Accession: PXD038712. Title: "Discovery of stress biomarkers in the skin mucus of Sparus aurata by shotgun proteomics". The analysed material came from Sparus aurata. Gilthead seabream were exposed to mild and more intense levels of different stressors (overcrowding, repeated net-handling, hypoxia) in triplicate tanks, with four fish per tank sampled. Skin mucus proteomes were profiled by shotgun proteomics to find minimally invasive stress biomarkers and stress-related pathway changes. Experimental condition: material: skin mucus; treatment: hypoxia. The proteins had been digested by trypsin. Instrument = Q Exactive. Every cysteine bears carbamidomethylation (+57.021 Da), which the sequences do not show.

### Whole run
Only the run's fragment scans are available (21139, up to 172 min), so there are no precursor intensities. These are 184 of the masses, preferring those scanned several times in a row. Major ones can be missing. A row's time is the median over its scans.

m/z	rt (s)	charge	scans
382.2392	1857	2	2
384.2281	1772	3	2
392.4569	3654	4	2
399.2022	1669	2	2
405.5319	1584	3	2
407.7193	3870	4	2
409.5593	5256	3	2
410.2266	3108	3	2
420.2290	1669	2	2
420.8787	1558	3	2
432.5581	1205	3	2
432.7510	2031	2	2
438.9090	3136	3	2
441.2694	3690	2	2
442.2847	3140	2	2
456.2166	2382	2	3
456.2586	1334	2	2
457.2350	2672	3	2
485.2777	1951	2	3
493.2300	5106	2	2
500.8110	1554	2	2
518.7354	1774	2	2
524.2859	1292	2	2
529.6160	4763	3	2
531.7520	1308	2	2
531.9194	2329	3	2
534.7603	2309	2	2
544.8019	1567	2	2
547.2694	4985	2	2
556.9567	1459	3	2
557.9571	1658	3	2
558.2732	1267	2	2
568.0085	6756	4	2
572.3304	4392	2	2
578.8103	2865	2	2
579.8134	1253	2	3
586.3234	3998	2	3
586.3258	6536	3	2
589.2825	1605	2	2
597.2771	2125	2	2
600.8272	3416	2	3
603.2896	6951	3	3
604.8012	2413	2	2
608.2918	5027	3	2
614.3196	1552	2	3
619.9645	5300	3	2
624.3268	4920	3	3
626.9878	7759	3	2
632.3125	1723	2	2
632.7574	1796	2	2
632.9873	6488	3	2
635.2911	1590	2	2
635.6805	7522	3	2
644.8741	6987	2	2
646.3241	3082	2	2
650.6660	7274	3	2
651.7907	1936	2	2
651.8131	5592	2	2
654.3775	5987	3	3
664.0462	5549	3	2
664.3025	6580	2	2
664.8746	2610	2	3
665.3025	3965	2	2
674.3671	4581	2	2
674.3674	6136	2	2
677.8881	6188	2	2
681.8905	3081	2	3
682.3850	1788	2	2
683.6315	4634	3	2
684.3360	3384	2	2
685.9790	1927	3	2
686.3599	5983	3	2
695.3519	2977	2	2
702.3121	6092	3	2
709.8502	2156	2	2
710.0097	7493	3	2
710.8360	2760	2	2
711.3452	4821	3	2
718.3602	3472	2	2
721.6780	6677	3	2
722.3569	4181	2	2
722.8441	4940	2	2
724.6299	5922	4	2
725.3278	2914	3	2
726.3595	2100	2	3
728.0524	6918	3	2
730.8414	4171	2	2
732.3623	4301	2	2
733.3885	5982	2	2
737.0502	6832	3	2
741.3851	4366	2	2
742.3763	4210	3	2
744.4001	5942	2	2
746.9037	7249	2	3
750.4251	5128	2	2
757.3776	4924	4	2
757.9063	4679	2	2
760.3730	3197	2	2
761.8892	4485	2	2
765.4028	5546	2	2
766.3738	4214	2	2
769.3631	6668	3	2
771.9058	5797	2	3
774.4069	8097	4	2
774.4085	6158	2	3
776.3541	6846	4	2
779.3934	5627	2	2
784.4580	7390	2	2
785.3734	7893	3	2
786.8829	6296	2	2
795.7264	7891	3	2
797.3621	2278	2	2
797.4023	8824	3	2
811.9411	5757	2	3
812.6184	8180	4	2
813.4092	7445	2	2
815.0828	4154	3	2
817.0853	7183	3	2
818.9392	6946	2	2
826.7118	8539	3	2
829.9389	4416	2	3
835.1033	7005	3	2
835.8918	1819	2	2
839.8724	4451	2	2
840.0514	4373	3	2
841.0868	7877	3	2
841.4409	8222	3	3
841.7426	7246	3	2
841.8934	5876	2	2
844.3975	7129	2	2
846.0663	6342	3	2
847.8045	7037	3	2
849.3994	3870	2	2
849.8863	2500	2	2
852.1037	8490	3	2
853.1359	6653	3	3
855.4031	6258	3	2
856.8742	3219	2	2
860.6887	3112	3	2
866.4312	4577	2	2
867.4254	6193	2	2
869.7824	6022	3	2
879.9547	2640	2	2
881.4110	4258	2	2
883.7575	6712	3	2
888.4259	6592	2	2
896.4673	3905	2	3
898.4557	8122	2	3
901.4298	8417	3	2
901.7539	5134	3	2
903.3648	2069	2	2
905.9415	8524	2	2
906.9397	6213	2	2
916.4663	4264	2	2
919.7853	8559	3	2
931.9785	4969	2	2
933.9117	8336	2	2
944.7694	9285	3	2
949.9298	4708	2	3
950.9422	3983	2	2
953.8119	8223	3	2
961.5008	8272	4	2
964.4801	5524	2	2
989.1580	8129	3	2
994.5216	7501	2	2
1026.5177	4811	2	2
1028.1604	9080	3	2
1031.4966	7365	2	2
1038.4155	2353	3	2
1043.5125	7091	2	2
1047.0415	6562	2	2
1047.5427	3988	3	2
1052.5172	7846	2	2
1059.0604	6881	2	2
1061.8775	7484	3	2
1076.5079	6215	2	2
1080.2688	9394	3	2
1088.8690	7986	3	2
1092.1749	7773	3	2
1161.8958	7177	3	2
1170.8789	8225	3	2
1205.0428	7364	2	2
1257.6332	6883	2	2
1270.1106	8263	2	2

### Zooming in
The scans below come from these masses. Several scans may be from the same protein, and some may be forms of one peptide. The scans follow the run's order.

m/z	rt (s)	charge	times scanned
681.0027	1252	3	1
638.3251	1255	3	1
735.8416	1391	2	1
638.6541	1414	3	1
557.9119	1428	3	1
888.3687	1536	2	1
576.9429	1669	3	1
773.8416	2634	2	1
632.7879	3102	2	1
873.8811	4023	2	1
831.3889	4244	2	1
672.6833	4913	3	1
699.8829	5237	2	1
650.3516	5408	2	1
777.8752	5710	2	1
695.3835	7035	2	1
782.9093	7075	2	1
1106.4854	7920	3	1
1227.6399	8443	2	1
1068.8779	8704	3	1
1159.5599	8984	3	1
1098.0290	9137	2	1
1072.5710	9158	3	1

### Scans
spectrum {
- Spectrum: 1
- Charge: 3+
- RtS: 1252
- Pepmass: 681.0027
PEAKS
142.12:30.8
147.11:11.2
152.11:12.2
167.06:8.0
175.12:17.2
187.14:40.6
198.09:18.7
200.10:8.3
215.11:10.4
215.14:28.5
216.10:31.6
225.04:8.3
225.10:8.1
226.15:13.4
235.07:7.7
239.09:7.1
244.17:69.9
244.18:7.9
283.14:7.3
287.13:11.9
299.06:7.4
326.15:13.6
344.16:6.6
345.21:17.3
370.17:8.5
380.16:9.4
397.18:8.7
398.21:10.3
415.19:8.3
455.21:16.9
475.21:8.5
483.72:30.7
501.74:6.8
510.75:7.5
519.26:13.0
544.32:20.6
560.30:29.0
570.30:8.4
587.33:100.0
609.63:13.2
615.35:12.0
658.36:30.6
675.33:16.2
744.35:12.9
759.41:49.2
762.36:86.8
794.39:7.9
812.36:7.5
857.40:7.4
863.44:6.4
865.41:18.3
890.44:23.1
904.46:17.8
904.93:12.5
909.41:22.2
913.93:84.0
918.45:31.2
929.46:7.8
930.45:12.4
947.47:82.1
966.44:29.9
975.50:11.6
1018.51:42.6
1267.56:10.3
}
Fragment ions: [(147.11, "y1 +K"), (244.17, "y2 +P"), (345.21, "y3 +T"), (560.30, "y5 +SQ"), (675.33, "y6 +D"), (762.36, "y7 +S"), (918.45, "y9 +GV"), (865.41, "y17++"), (913.93, "y18++ +P"), (609.63, "y18+++"), (215.14, "b2 +LT"), (226.15, "y2-H2O"), (744.35, "y7-H2O"), (904.93, "y18-H2O++"), (187.14, "a2"), (283.14, "int(PAN)"), (397.18, "int(PANN)"), (398.21, "int(PGSR)")]
Call: LTPGSRPANNDGVSDSQTPK
Estimated confidence: very likely
Protein: Poly [ADP-ribose] polymerase (LOC115581324, A0A671UDR1)

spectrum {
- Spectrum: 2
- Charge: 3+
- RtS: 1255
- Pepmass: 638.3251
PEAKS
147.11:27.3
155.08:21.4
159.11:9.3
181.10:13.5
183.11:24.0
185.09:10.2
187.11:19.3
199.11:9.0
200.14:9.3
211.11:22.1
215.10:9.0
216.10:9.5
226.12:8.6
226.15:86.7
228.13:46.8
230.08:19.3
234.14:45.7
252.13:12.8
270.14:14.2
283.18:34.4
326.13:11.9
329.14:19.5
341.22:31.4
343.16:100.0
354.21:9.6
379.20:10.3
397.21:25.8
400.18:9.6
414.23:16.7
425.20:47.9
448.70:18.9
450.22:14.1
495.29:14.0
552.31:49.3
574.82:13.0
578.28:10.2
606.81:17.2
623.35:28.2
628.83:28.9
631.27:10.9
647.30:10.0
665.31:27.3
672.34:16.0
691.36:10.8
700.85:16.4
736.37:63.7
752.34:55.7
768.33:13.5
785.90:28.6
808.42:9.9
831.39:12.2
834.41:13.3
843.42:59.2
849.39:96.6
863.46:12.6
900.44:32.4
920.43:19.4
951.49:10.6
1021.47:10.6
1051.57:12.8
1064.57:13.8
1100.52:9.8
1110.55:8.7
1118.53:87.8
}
Fragment ions: [(147.11, "y1 +K"), (234.14, "y2 +S"), (450.22, "y4 +SE"), (578.28, "y5 +Q"), (665.31, "y6 +S"), (752.34, "y7 +S"), (849.39, "y8 +P"), (425.20, "y8++"), (920.43, "y9 +A"), (1021.47, "y10 +T"), (1118.53, "y11 +P"), (672.34, "y13++ +PK"), (700.85, "y14++ +G"), (736.37, "y15++ +A"), (785.90, "y16++ +V"), (843.42, "y17++ +D"), (900.44, "y18++ +N"), (228.13, "b2 +LN"), (343.16, "b3 +D"), (1064.57, "b11"), (647.30, "y6-H2O"), (831.39, "y8-H2O"), (1100.52, "y11-H2O"), (834.41, "y17-H2O++"), (211.11, "b2-NH3"), (326.13, "b3-NH3"), (200.14, "a2"), (155.08, "int(GP)"), (181.10, "int(PT-H2O)"), (185.09, "int(PS)"), (187.11, "int(DV-CO)"), (199.11, "int(PT)"), (215.10, "int(DV)"), (216.10, "int(SQ)"), (226.12, "int(AGP)"), (226.15, "int(PK)"), (230.08, "int(ND)"), (252.13, "int(PTA-H2O)"), (270.14, "int(PTA)"), (283.18, "int(GPK)"), (329.14, "int(NDV)"), (354.21, "int(AGPK)"), (400.18, "int(NDVA)"), (495.29, "int(PKPTA)")]
Call: LNDVAGPKPTAPSSQSESK
Estimated confidence: near certain
Protein: Heparin binding growth factor (HDGF, A0A671VY78)

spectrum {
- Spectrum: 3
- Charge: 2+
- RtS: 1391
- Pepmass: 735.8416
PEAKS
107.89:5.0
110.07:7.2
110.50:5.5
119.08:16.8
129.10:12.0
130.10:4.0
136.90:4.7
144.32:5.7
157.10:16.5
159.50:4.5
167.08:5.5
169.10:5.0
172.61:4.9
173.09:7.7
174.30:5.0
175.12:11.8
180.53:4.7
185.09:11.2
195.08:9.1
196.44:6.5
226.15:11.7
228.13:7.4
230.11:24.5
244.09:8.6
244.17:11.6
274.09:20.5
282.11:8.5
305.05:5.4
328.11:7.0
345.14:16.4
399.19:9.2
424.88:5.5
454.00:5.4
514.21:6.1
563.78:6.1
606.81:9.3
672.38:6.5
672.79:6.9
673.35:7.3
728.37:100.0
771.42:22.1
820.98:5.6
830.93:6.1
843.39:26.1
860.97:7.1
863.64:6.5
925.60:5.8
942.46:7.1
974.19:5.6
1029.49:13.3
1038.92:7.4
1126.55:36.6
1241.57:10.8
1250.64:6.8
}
Fragment ions: [(175.12, "y1 +R"), (728.37, "y6"), (843.39, "y7 +D"), (942.46, "y8 +V"), (1029.49, "y9 +S"), (1126.55, "y10 +P"), (563.78, "y10++"), (1241.57, "y11 +D"), (230.11, "b2 +TQ"), (345.14, "b3 +D"), (328.11, "b3-NH3"), (157.10, "int(PS-CO)"), (167.08, "int(PS-H2O)"), (185.09, "int(PS)"), (244.09, "int(QD)"), (399.19, "int(DPSV)")]
Call: TQDPSVDPQAQER
Estimated confidence: near certain
Protein: Spectrin repeat containing, nuclear envelope family member 3 (SYNE3, A0A671XAG0)

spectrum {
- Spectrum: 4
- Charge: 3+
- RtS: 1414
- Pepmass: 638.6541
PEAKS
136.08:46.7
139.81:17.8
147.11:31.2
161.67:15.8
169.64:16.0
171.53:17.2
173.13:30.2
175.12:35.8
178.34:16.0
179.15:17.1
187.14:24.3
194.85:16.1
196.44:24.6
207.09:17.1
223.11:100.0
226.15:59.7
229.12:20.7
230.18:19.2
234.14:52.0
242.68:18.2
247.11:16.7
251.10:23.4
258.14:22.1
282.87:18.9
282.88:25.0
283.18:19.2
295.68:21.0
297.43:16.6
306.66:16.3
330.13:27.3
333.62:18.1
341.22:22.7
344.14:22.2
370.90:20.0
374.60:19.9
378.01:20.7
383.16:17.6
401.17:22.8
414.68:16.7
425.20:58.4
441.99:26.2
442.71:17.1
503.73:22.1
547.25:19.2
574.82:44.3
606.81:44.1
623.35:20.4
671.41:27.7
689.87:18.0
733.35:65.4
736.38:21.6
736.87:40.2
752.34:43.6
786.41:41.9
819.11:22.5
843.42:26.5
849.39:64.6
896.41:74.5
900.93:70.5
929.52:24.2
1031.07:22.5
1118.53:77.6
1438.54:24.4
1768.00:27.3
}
Relative to scan 2, the neutral mass is about 0.99 Da heavier. The peaks in common include that scan's y1, y2, y7, y8, y8++, y11, y15++ and y17++. Shifted by that mass, divided by the ion's charge: that scan's b2 to 229.12, b3 to 344.14, y18++ to 900.93.
Fragment ions: [(147.11, "y1 +K"), (234.14, "y2 +S"), (752.34, "y7"), (849.39, "y8 +P"), (425.20, "y8++"), (1118.53, "y11 +PTA"), (736.38, "y15++"), (843.42, "y17++ +DV"), (900.93, "y18++ +N(+0.98)"), (229.12, "b2 +LN(+0.98)"), (344.14, "b3 +D"), (283.18, "int(GPK)"), (330.13, "int(N(+0.98)DV)"), (401.17, "int(N(+0.98)DVA)")]
Call: LN(+0.98)DVAGPKPTAPSSQSESK
Estimated confidence: near certain
Protein: Heparin binding growth factor (HDGF, A0A671VY78)

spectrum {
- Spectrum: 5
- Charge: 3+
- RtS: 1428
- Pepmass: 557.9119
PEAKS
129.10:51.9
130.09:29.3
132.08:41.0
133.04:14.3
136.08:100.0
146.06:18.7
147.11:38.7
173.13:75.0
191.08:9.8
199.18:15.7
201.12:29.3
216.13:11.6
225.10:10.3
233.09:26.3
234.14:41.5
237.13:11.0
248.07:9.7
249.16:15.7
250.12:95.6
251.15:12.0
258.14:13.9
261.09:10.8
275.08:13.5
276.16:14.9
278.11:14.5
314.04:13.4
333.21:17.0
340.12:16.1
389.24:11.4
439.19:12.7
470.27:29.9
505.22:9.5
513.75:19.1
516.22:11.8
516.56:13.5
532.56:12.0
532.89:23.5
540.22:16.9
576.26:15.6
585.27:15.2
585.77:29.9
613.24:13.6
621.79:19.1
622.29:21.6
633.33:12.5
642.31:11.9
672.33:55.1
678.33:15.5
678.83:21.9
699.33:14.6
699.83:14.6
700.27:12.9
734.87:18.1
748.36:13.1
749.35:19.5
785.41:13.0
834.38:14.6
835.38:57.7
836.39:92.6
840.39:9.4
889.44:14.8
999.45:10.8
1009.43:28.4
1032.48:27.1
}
Fragment ions: [(147.11, "y1 +K"), (234.14, "y2 +S"), (333.21, "y3 +V"), (470.27, "y4 +H"), (672.33, "y6 +SD"), (785.41, "y7 +I"), (1032.48, "y9 +SC"), (585.27, "y10++ +H"), (699.33, "y12++ +DI"), (275.08, "b2 +NC"), (129.10, "y1-H2O"), (130.09, "y1-NH3"), (216.13, "y2-H2O"), (576.26, "y10-H2O++"), (340.12, "int(SDH)"), (439.19, "int(SDHV)"), (133.04, "immonium C(cam)"), (699.83, "y12++ M+1")]
Call: NCDIHSCISDHVSK
Estimated confidence: near certain
Protein: POF1B helix-loop-helix domain-containing protein (pof1b, A0A671VT07)

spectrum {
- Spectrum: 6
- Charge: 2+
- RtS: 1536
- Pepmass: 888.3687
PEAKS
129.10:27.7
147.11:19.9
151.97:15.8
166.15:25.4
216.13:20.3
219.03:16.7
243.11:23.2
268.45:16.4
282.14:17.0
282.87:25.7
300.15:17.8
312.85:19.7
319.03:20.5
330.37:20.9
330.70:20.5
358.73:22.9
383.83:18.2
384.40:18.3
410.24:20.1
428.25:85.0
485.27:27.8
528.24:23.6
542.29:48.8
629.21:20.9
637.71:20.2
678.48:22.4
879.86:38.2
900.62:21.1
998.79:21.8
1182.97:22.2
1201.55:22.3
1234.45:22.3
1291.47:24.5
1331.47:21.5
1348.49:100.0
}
Fragment ions: [(147.11, "y1 +K"), (428.25, "y4 +PPS"), (485.27, "y5 +G"), (542.29, "y6 +G"), (1234.45, "b9"), (1291.47, "b10 +G"), (1348.49, "b11 +G"), (129.10, "y1-H2O"), (216.13, "y2-H2O"), (410.24, "y4-H2O"), (1331.47, "b11-NH3"), (879.86, "p-NH3++"), (243.11, "int(NQ)"), (282.14, "int(PPS)")]
Call: (+42.01)-MNQCEDREEGGPPSK
Estimated confidence: very likely
Protein: B30.2/SPRY domain-containing protein (LOC115577963, A0A671WV91)

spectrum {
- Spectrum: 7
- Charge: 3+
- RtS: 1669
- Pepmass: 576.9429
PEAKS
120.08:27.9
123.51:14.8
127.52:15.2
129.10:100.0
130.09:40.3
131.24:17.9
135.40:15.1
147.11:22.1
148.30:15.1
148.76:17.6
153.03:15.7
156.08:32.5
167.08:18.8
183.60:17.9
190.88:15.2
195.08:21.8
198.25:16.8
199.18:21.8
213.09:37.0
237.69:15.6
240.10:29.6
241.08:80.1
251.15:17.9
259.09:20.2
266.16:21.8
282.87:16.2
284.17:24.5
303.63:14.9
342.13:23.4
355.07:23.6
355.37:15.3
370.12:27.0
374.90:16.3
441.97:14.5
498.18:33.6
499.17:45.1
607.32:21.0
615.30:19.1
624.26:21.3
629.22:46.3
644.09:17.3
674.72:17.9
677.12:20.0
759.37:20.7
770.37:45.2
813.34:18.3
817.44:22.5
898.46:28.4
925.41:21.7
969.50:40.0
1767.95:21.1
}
Fragment ions: [(147.11, "y1 +K"), (284.17, "y2 +H"), (770.37, "y6"), (898.46, "y7 +K"), (969.50, "y8 +A"), (607.32, "y10++ +ML"), (129.10, "y1-H2O"), (130.09, "y1-NH3"), (266.16, "y2-H2O"), (240.10, "b2-H2O"), (241.08, "b2-NH3"), (370.12, "b3-NH3"), (498.18, "b4-H2O"), (499.17, "b4-NH3"), (629.22, "b5-H2O"), (813.34, "b7-H2O")]
Call: QEEEMLAKDEELHK
Estimated confidence: very likely
Protein: Myosin-9 (MYH9, A0A671YF98)

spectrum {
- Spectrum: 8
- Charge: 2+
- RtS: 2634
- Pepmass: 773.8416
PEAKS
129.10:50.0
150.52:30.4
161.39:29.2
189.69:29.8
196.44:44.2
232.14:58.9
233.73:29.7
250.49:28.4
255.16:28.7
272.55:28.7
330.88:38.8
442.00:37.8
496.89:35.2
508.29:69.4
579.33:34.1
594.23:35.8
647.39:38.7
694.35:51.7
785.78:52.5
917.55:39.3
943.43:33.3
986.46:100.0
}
Fragment ions: [(232.14, "y2 +GR"), (508.29, "y4 +YI"), (579.33, "y5 +A"), (694.35, "y6 +D"), (986.46, "y8 +YE")]
Call: SGSGGSQYEDAYIGR
Estimated confidence: very likely
Protein: Cytokine receptor-like factor 3 (LOC115575493, A0A671X5X8)

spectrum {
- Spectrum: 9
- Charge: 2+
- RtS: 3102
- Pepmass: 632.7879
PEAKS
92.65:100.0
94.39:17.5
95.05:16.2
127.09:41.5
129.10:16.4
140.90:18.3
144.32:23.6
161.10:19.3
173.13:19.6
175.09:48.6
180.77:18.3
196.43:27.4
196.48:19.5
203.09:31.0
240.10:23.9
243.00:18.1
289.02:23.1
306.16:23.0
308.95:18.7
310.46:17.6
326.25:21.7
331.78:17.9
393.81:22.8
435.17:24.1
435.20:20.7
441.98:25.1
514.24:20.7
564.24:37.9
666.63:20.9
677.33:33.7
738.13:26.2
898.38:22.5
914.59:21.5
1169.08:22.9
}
Fragment ions: [(306.16, "y2 +MR"), (435.20, "y3 +E"), (564.24, "y4 +E"), (677.33, "y5 +L"), (203.09, "b2 +AM"), (175.09, "a2")]
Call: AMEQQLEEMR
Estimated confidence: near certain
Protein: Myosin-9 (MYH9, A0A671YF98)

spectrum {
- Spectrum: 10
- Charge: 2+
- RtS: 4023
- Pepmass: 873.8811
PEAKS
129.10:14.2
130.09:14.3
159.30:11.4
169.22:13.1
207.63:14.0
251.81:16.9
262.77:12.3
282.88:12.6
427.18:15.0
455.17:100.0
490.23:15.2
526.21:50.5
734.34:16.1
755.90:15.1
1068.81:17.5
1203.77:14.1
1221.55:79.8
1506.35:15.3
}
Fragment ions: [(1221.55, "y11"), (455.17, "b4"), (526.21, "b5 +A"), (129.10, "y1-H2O"), (130.09, "y1-NH3"), (427.18, "a4")]
Call: (+42.01)-SGMHAPWSSGTECVAK
Estimated confidence: toss-up
Protein: Tyrosine-protein kinase (CSK, A0A671Y0V6), if the peptide is right

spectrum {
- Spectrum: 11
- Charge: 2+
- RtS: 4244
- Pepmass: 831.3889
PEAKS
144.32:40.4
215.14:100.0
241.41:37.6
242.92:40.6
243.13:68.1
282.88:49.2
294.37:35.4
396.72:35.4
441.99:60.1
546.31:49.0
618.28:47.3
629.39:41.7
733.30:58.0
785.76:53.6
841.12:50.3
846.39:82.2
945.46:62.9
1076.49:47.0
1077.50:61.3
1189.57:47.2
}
Fragment ions: [(618.28, "y5"), (733.30, "y6 +D"), (846.39, "y7 +L"), (945.46, "y8 +V"), (1076.49, "y9 +M"), (243.13, "b2 +IE"), (215.14, "a2"), (1077.50, "y9 M+1")]
Call: IEEDVMVLDDQNNK
Estimated confidence: very likely
Protein: Myosin-9 (MYH9, A0A671YF98)

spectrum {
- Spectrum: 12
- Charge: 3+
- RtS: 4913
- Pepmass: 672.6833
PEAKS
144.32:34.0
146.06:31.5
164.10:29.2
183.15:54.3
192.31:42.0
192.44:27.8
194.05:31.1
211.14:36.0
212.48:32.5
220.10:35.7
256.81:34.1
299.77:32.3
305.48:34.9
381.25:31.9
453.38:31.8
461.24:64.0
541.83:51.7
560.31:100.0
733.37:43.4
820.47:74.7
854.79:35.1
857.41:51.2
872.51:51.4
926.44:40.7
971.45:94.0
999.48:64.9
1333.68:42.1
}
Fragment ions: [(461.24, "y5"), (560.31, "y6 +V"), (820.47, "y8 +FI"), (857.41, "b7"), (971.45, "b8 +N")]
Call: RPMELTENPQFIVGGATR
Estimated confidence: very likely
Protein: Calpain 1, (mu/I) large subunit b (A0A671V3P2)

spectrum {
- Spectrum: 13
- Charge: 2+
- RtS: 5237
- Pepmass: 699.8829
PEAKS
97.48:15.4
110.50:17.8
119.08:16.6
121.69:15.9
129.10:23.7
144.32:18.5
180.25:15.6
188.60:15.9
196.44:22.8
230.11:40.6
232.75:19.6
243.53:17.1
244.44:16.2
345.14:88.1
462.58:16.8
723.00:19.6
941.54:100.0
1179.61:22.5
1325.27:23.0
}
Fragment ions: [(941.54, "y9"), (230.11, "b2 +TQ"), (345.14, "b3 +D")]
Call: TQDLPDVVVAVSR
Estimated confidence: very likely
Protein: Aminopeptidase (ERAP1, A0A671WWM2)

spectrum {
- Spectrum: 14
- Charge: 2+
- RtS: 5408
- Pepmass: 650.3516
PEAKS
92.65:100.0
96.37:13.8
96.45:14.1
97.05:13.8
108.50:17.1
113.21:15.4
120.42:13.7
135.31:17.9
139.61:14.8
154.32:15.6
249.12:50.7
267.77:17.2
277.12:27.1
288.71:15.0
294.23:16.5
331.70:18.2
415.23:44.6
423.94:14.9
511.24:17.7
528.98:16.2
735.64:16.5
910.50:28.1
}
Fragment ions: [(415.23, "y4"), (910.50, "y9"), (277.12, "b2 +EF"), (249.12, "a2")]
Call: EFIPEVGLPGNK
Estimated confidence: very likely
Protein: Prothrombin (f2, A0A671UFW5)

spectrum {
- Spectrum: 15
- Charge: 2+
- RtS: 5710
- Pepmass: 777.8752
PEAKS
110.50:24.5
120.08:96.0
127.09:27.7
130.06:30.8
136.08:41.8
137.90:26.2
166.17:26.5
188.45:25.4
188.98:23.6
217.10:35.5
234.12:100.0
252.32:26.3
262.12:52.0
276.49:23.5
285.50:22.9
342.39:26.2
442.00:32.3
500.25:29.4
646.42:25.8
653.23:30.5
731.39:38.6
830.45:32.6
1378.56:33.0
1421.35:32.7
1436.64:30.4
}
Fragment ions: [(731.39, "y6"), (830.45, "y7 +V"), (262.12, "b2 +NF"), (234.12, "a2"), (120.08, "immonium F"), (136.08, "immonium Y")]
Call: NFGENYVNELVEK
Estimated confidence: very likely
Protein: Pyridoxal phosphate homeostasis protein (PLPBP, A0A671TTM1)

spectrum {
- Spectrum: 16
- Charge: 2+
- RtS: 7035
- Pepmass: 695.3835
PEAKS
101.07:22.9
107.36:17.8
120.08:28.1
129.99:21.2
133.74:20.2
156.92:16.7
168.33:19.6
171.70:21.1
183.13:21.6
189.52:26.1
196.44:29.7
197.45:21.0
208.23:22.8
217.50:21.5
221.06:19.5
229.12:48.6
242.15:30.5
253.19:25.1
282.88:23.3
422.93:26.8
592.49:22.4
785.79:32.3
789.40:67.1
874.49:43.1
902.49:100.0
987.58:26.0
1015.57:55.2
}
Fragment ions: none made
Call: none found

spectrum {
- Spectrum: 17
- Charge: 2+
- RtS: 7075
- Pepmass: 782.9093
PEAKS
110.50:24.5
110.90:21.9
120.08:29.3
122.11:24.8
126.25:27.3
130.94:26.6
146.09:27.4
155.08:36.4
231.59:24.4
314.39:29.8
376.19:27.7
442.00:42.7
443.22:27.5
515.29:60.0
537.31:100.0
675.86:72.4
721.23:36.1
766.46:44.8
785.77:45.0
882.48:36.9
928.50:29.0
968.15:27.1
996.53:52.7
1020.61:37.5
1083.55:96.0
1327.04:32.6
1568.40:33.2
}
Fragment ions: [(882.48, "y8"), (996.53, "y9 +N"), (1083.55, "y10 +S"), (675.86, "y13++ +PGI"), (376.19, "y3-NH3"), (120.08, "immonium F")]
Call: VDPGISNVFATAAFR
Estimated confidence: very likely
Protein: Eosinophil peroxidase-like (LOC115581872, A0A671V1D3)

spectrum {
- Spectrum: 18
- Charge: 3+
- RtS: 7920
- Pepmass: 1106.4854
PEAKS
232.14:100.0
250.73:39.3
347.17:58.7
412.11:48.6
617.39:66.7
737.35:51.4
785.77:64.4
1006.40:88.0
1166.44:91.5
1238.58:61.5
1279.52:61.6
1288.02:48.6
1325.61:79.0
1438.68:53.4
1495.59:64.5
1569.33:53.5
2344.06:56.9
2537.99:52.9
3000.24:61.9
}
Fragment ions: [(232.14, "y2 +GR"), (347.17, "y3 +D"), (1006.40, "y9"), (1166.44, "y10 +C"), (1279.52, "y11 +I"), (1495.59, "y13 +TD")]
Call: YSYQNTVNSHLWESLTDICNSDDLDDGR
Estimated confidence: toss-up
Protein: Aminopeptidase (ERAP1, A0A671WWM2), if the peptide is right

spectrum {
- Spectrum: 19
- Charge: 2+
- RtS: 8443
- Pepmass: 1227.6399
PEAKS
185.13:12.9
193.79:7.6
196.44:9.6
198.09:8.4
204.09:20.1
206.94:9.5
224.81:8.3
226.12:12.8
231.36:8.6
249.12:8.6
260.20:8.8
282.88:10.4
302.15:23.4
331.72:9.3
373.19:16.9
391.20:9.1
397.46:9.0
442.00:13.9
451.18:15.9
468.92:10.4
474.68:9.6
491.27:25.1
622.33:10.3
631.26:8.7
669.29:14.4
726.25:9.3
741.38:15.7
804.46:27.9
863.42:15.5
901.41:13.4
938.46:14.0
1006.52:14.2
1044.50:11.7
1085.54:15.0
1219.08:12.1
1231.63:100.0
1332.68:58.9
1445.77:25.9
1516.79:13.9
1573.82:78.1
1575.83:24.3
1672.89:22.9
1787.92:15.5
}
Fragment ions: [(260.20, "y2 +IK"), (491.27, "y4 +CA"), (804.46, "y7 +SLI"), (1006.52, "y9 +SD"), (1231.63, "y11 +PQ"), (1332.68, "y12 +T"), (1445.77, "y13 +L"), (1516.79, "y14 +A"), (1573.82, "y15 +G"), (1672.89, "y16 +V"), (1787.92, "y17 +D"), (185.13, "b2 +IA"), (938.46, "b9"), (226.12, "int(PQ)"), (249.12, "int(FT)"), (391.20, "int(AFTA)"), (451.18, "int(TAYD)")]
Call: IAFTAYDVGALTPQSDSLICAIK
Estimated confidence: very likely
Protein: Protein kinase C (PRKCD, A0A671V8W0)

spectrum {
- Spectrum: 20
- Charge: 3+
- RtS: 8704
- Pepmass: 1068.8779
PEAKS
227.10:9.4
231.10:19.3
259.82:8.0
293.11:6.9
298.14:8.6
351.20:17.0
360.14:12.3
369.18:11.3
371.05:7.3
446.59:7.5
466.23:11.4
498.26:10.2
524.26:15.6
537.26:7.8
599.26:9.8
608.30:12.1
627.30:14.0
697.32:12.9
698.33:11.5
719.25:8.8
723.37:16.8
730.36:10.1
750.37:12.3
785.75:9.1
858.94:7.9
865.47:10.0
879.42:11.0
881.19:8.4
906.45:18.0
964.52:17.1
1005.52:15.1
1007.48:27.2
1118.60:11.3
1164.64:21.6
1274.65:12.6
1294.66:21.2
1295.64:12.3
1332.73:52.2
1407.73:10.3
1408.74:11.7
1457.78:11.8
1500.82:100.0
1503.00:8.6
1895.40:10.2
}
Fragment ions: [(524.26, "y3 +YWR"), (865.47, "y6 +DLL"), (964.52, "y7 +V"), (1164.64, "y9 +SL"), (1332.73, "y11 +PA"), (1500.82, "y13 +PA"), (608.30, "b7"), (750.37, "b9 +AA"), (879.42, "b10 +E"), (1007.48, "b11 +Q"), (1274.65, "b14 +PAV"), (231.10, "int(TE)"), (298.14, "int(PAE)"), (360.14, "int(TEE)"), (369.18, "int(APAE)"), (466.23, "int(PAPAE)"), (498.26, "int(PAVTE)"), (537.26, "int(PAPAEA)"), (627.30, "int(PAVTEE)")]
Call: AAPAPAEAAEQPAVTEEAPAPASLVDLLYWR
Estimated confidence: very likely
Protein: a variant or close relative of Reticulon (rtn4a, A0A671YGD4)

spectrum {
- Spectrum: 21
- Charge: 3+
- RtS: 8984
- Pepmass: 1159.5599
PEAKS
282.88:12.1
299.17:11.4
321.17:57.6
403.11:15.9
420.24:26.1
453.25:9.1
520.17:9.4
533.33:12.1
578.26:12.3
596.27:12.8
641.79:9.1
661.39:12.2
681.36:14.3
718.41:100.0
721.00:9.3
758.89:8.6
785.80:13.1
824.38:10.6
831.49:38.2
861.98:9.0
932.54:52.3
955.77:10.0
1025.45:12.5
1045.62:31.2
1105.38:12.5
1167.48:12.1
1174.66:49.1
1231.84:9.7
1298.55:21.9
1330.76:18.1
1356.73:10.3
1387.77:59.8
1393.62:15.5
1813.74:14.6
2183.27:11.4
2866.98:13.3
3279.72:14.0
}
Fragment ions: [(321.17, "y3 +SSK"), (420.24, "y4 +V"), (533.33, "y5 +I"), (661.39, "y6 +Q"), (718.41, "y7 +G"), (831.49, "y8 +L"), (932.54, "y9 +T"), (1045.62, "y10 +L"), (1174.66, "y11 +E"), (1330.76, "y13 +GV"), (1387.77, "y14 +G"), (596.27, "b5"), (824.38, "b7 +ID"), (1025.45, "b9 +NS"), (1298.55, "b12 +SAD"), (1813.74, "b17"), (578.26, "b5-H2O"), (1393.62, "b13-H2O"), (299.17, "int(LGQ)"), (403.11, "int(GDDD)")]
Call: FGIYDIDNSSADLGDDDYLGGVELTLGQIVSSK
Estimated confidence: near certain
Protein: Copine-3 (CPNE1, A0A671YCU1)

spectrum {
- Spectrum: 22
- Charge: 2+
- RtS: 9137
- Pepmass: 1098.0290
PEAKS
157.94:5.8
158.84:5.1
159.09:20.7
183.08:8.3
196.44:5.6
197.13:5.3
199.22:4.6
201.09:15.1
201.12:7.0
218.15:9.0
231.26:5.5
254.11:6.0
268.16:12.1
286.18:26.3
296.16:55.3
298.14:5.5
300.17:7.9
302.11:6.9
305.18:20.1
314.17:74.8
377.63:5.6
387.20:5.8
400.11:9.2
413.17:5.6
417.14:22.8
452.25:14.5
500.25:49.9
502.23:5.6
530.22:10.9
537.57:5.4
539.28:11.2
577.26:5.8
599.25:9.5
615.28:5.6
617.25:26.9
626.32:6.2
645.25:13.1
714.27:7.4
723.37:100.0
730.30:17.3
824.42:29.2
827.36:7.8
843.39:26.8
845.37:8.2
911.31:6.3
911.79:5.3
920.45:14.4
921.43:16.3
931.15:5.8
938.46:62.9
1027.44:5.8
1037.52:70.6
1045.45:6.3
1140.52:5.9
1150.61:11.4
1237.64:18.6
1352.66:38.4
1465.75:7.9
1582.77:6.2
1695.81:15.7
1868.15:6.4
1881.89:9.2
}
Fragment ions: [(218.15, "y2 +AK"), (305.18, "y3 +S"), (452.25, "y4 +F"), (539.28, "y5 +S"), (626.32, "y6 +S"), (723.37, "y7 +P"), (824.42, "y8 +T"), (938.46, "y9 +N"), (1037.52, "y10 +V"), (1150.61, "y11 +L"), (1237.64, "y12 +S"), (1352.66, "y13 +D"), (1465.75, "y14 +L"), (1695.81, "y16 +DD"), (1881.89, "y17 +W"), (201.09, "b2 +(+42.01)-AS"), (314.17, "b3 +L"), (500.25, "b4 +W"), (615.28, "b5 +D"), (730.30, "b6 +D"), (843.39, "b7 +L"), (1045.45, "b9 +DS"), (201.12, "y2-NH3"), (920.45, "y9-H2O"), (921.43, "y9-NH3"), (183.08, "b2-H2O"), (296.16, "b3-H2O"), (1027.44, "b9-H2O"), (1140.52, "b10-H2O"), (286.18, "a3"), (300.17, "int(LW)"), (302.11, "int(WD)"), (387.20, "int(SLW)"), (417.14, "int(WDD)"), (502.23, "int(SLWD)"), (530.22, "int(LWDD)"), (577.26, "int(PSSFSA)"), (159.09, "immonium W")]
Call: (+42.01)-ASLWDDLDSLVNTPSSFSAK
Estimated confidence: near certain
Protein: Annexin (ANXA3, A0A671XHX9)

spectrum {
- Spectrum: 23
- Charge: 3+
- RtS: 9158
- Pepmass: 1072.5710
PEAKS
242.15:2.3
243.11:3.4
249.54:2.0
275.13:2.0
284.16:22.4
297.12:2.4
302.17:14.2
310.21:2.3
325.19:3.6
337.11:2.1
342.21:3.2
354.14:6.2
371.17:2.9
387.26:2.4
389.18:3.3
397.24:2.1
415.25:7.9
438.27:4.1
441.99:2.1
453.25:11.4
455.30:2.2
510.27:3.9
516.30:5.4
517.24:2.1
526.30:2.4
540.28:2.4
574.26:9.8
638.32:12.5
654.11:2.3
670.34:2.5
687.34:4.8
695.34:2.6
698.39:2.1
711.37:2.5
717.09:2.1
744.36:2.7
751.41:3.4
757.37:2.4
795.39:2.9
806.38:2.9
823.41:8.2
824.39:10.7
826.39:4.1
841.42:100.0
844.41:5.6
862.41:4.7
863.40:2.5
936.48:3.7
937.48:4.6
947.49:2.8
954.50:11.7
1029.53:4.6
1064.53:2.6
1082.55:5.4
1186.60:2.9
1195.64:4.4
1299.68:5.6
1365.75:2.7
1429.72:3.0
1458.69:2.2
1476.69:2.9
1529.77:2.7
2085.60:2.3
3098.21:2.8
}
Fragment ions: none made
Call: unassigned

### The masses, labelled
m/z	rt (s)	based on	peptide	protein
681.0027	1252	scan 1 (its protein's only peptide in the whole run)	LTPGSRPANNDGVSDSQTPK	Poly [ADP-ribose] polymerase (A0A671UDR1) (rests on one peptide)
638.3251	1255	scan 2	LNDVAGPKPTAPSSQSESK	HDGF
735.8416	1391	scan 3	TQDPSVDPQAQER	SYNE3
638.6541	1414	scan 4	LN(+0.98)DVAGPKPTAPSSQSESK	HDGF
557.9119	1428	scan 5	NCDIHSCISDHVSK	pof1b
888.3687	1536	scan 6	(+42.01)-MNQCEDREEGGPPSK	B30.2/SPRY domain-containing protein (A0A671WV91)
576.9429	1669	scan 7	QEEEMLAKDEELHK	MYH9
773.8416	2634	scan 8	SGSGGSQYEDAYIGR	Cytokine receptor-like factor 3 (A0A671X5X8)
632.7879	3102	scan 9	AMEQQLEEMR	MYH9
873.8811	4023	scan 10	(+42.01)-SGMHAPWSSGTECVAK (uncertain)	CSK, if the peptide is right
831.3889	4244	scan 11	IEEDVMVLDDQNNK	MYH9
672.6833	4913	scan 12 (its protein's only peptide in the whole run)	RPMELTENPQFIVGGATR	Calpain 1, (mu/I) large subunit b (A0A671V3P2) (rests on one peptide)
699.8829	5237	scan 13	TQDLPDVVVAVSR	ERAP1
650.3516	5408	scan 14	EFIPEVGLPGNK	Prothrombin (A0A671UFW5)
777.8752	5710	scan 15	NFGENYVNELVEK	PLPBP
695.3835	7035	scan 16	unknown	-
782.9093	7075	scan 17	VDPGISNVFATAAFR	Eosinophil peroxidase-like (A0A671V1D3)
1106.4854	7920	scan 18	YSYQNTVNSHLWESLTDICNSDDLDDGR (uncertain)	ERAP1, if the peptide is right
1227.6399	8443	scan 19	IAFTAYDVGALTPQSDSLICAIK	PRKCD
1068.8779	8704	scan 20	AAPAPAEAAEQPAVTEEAPAPASLVDLLYWR	a variant or close relative of rtn4a
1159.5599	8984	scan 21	FGIYDIDNSSADLGDDDYLGGVELTLGQIVSSK	CPNE1
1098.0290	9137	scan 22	(+42.01)-ASLWDDLDSLVNTPSSFSAK	ANXA3
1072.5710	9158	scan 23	unknown	-

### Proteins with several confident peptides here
- Scans 7, 9 and 11: 3 peptides of Myosin-9 (MYH9, A0A671YF98). These scans cover residues 852-865, 985-998 and 1533-1542 of its 1961 residues.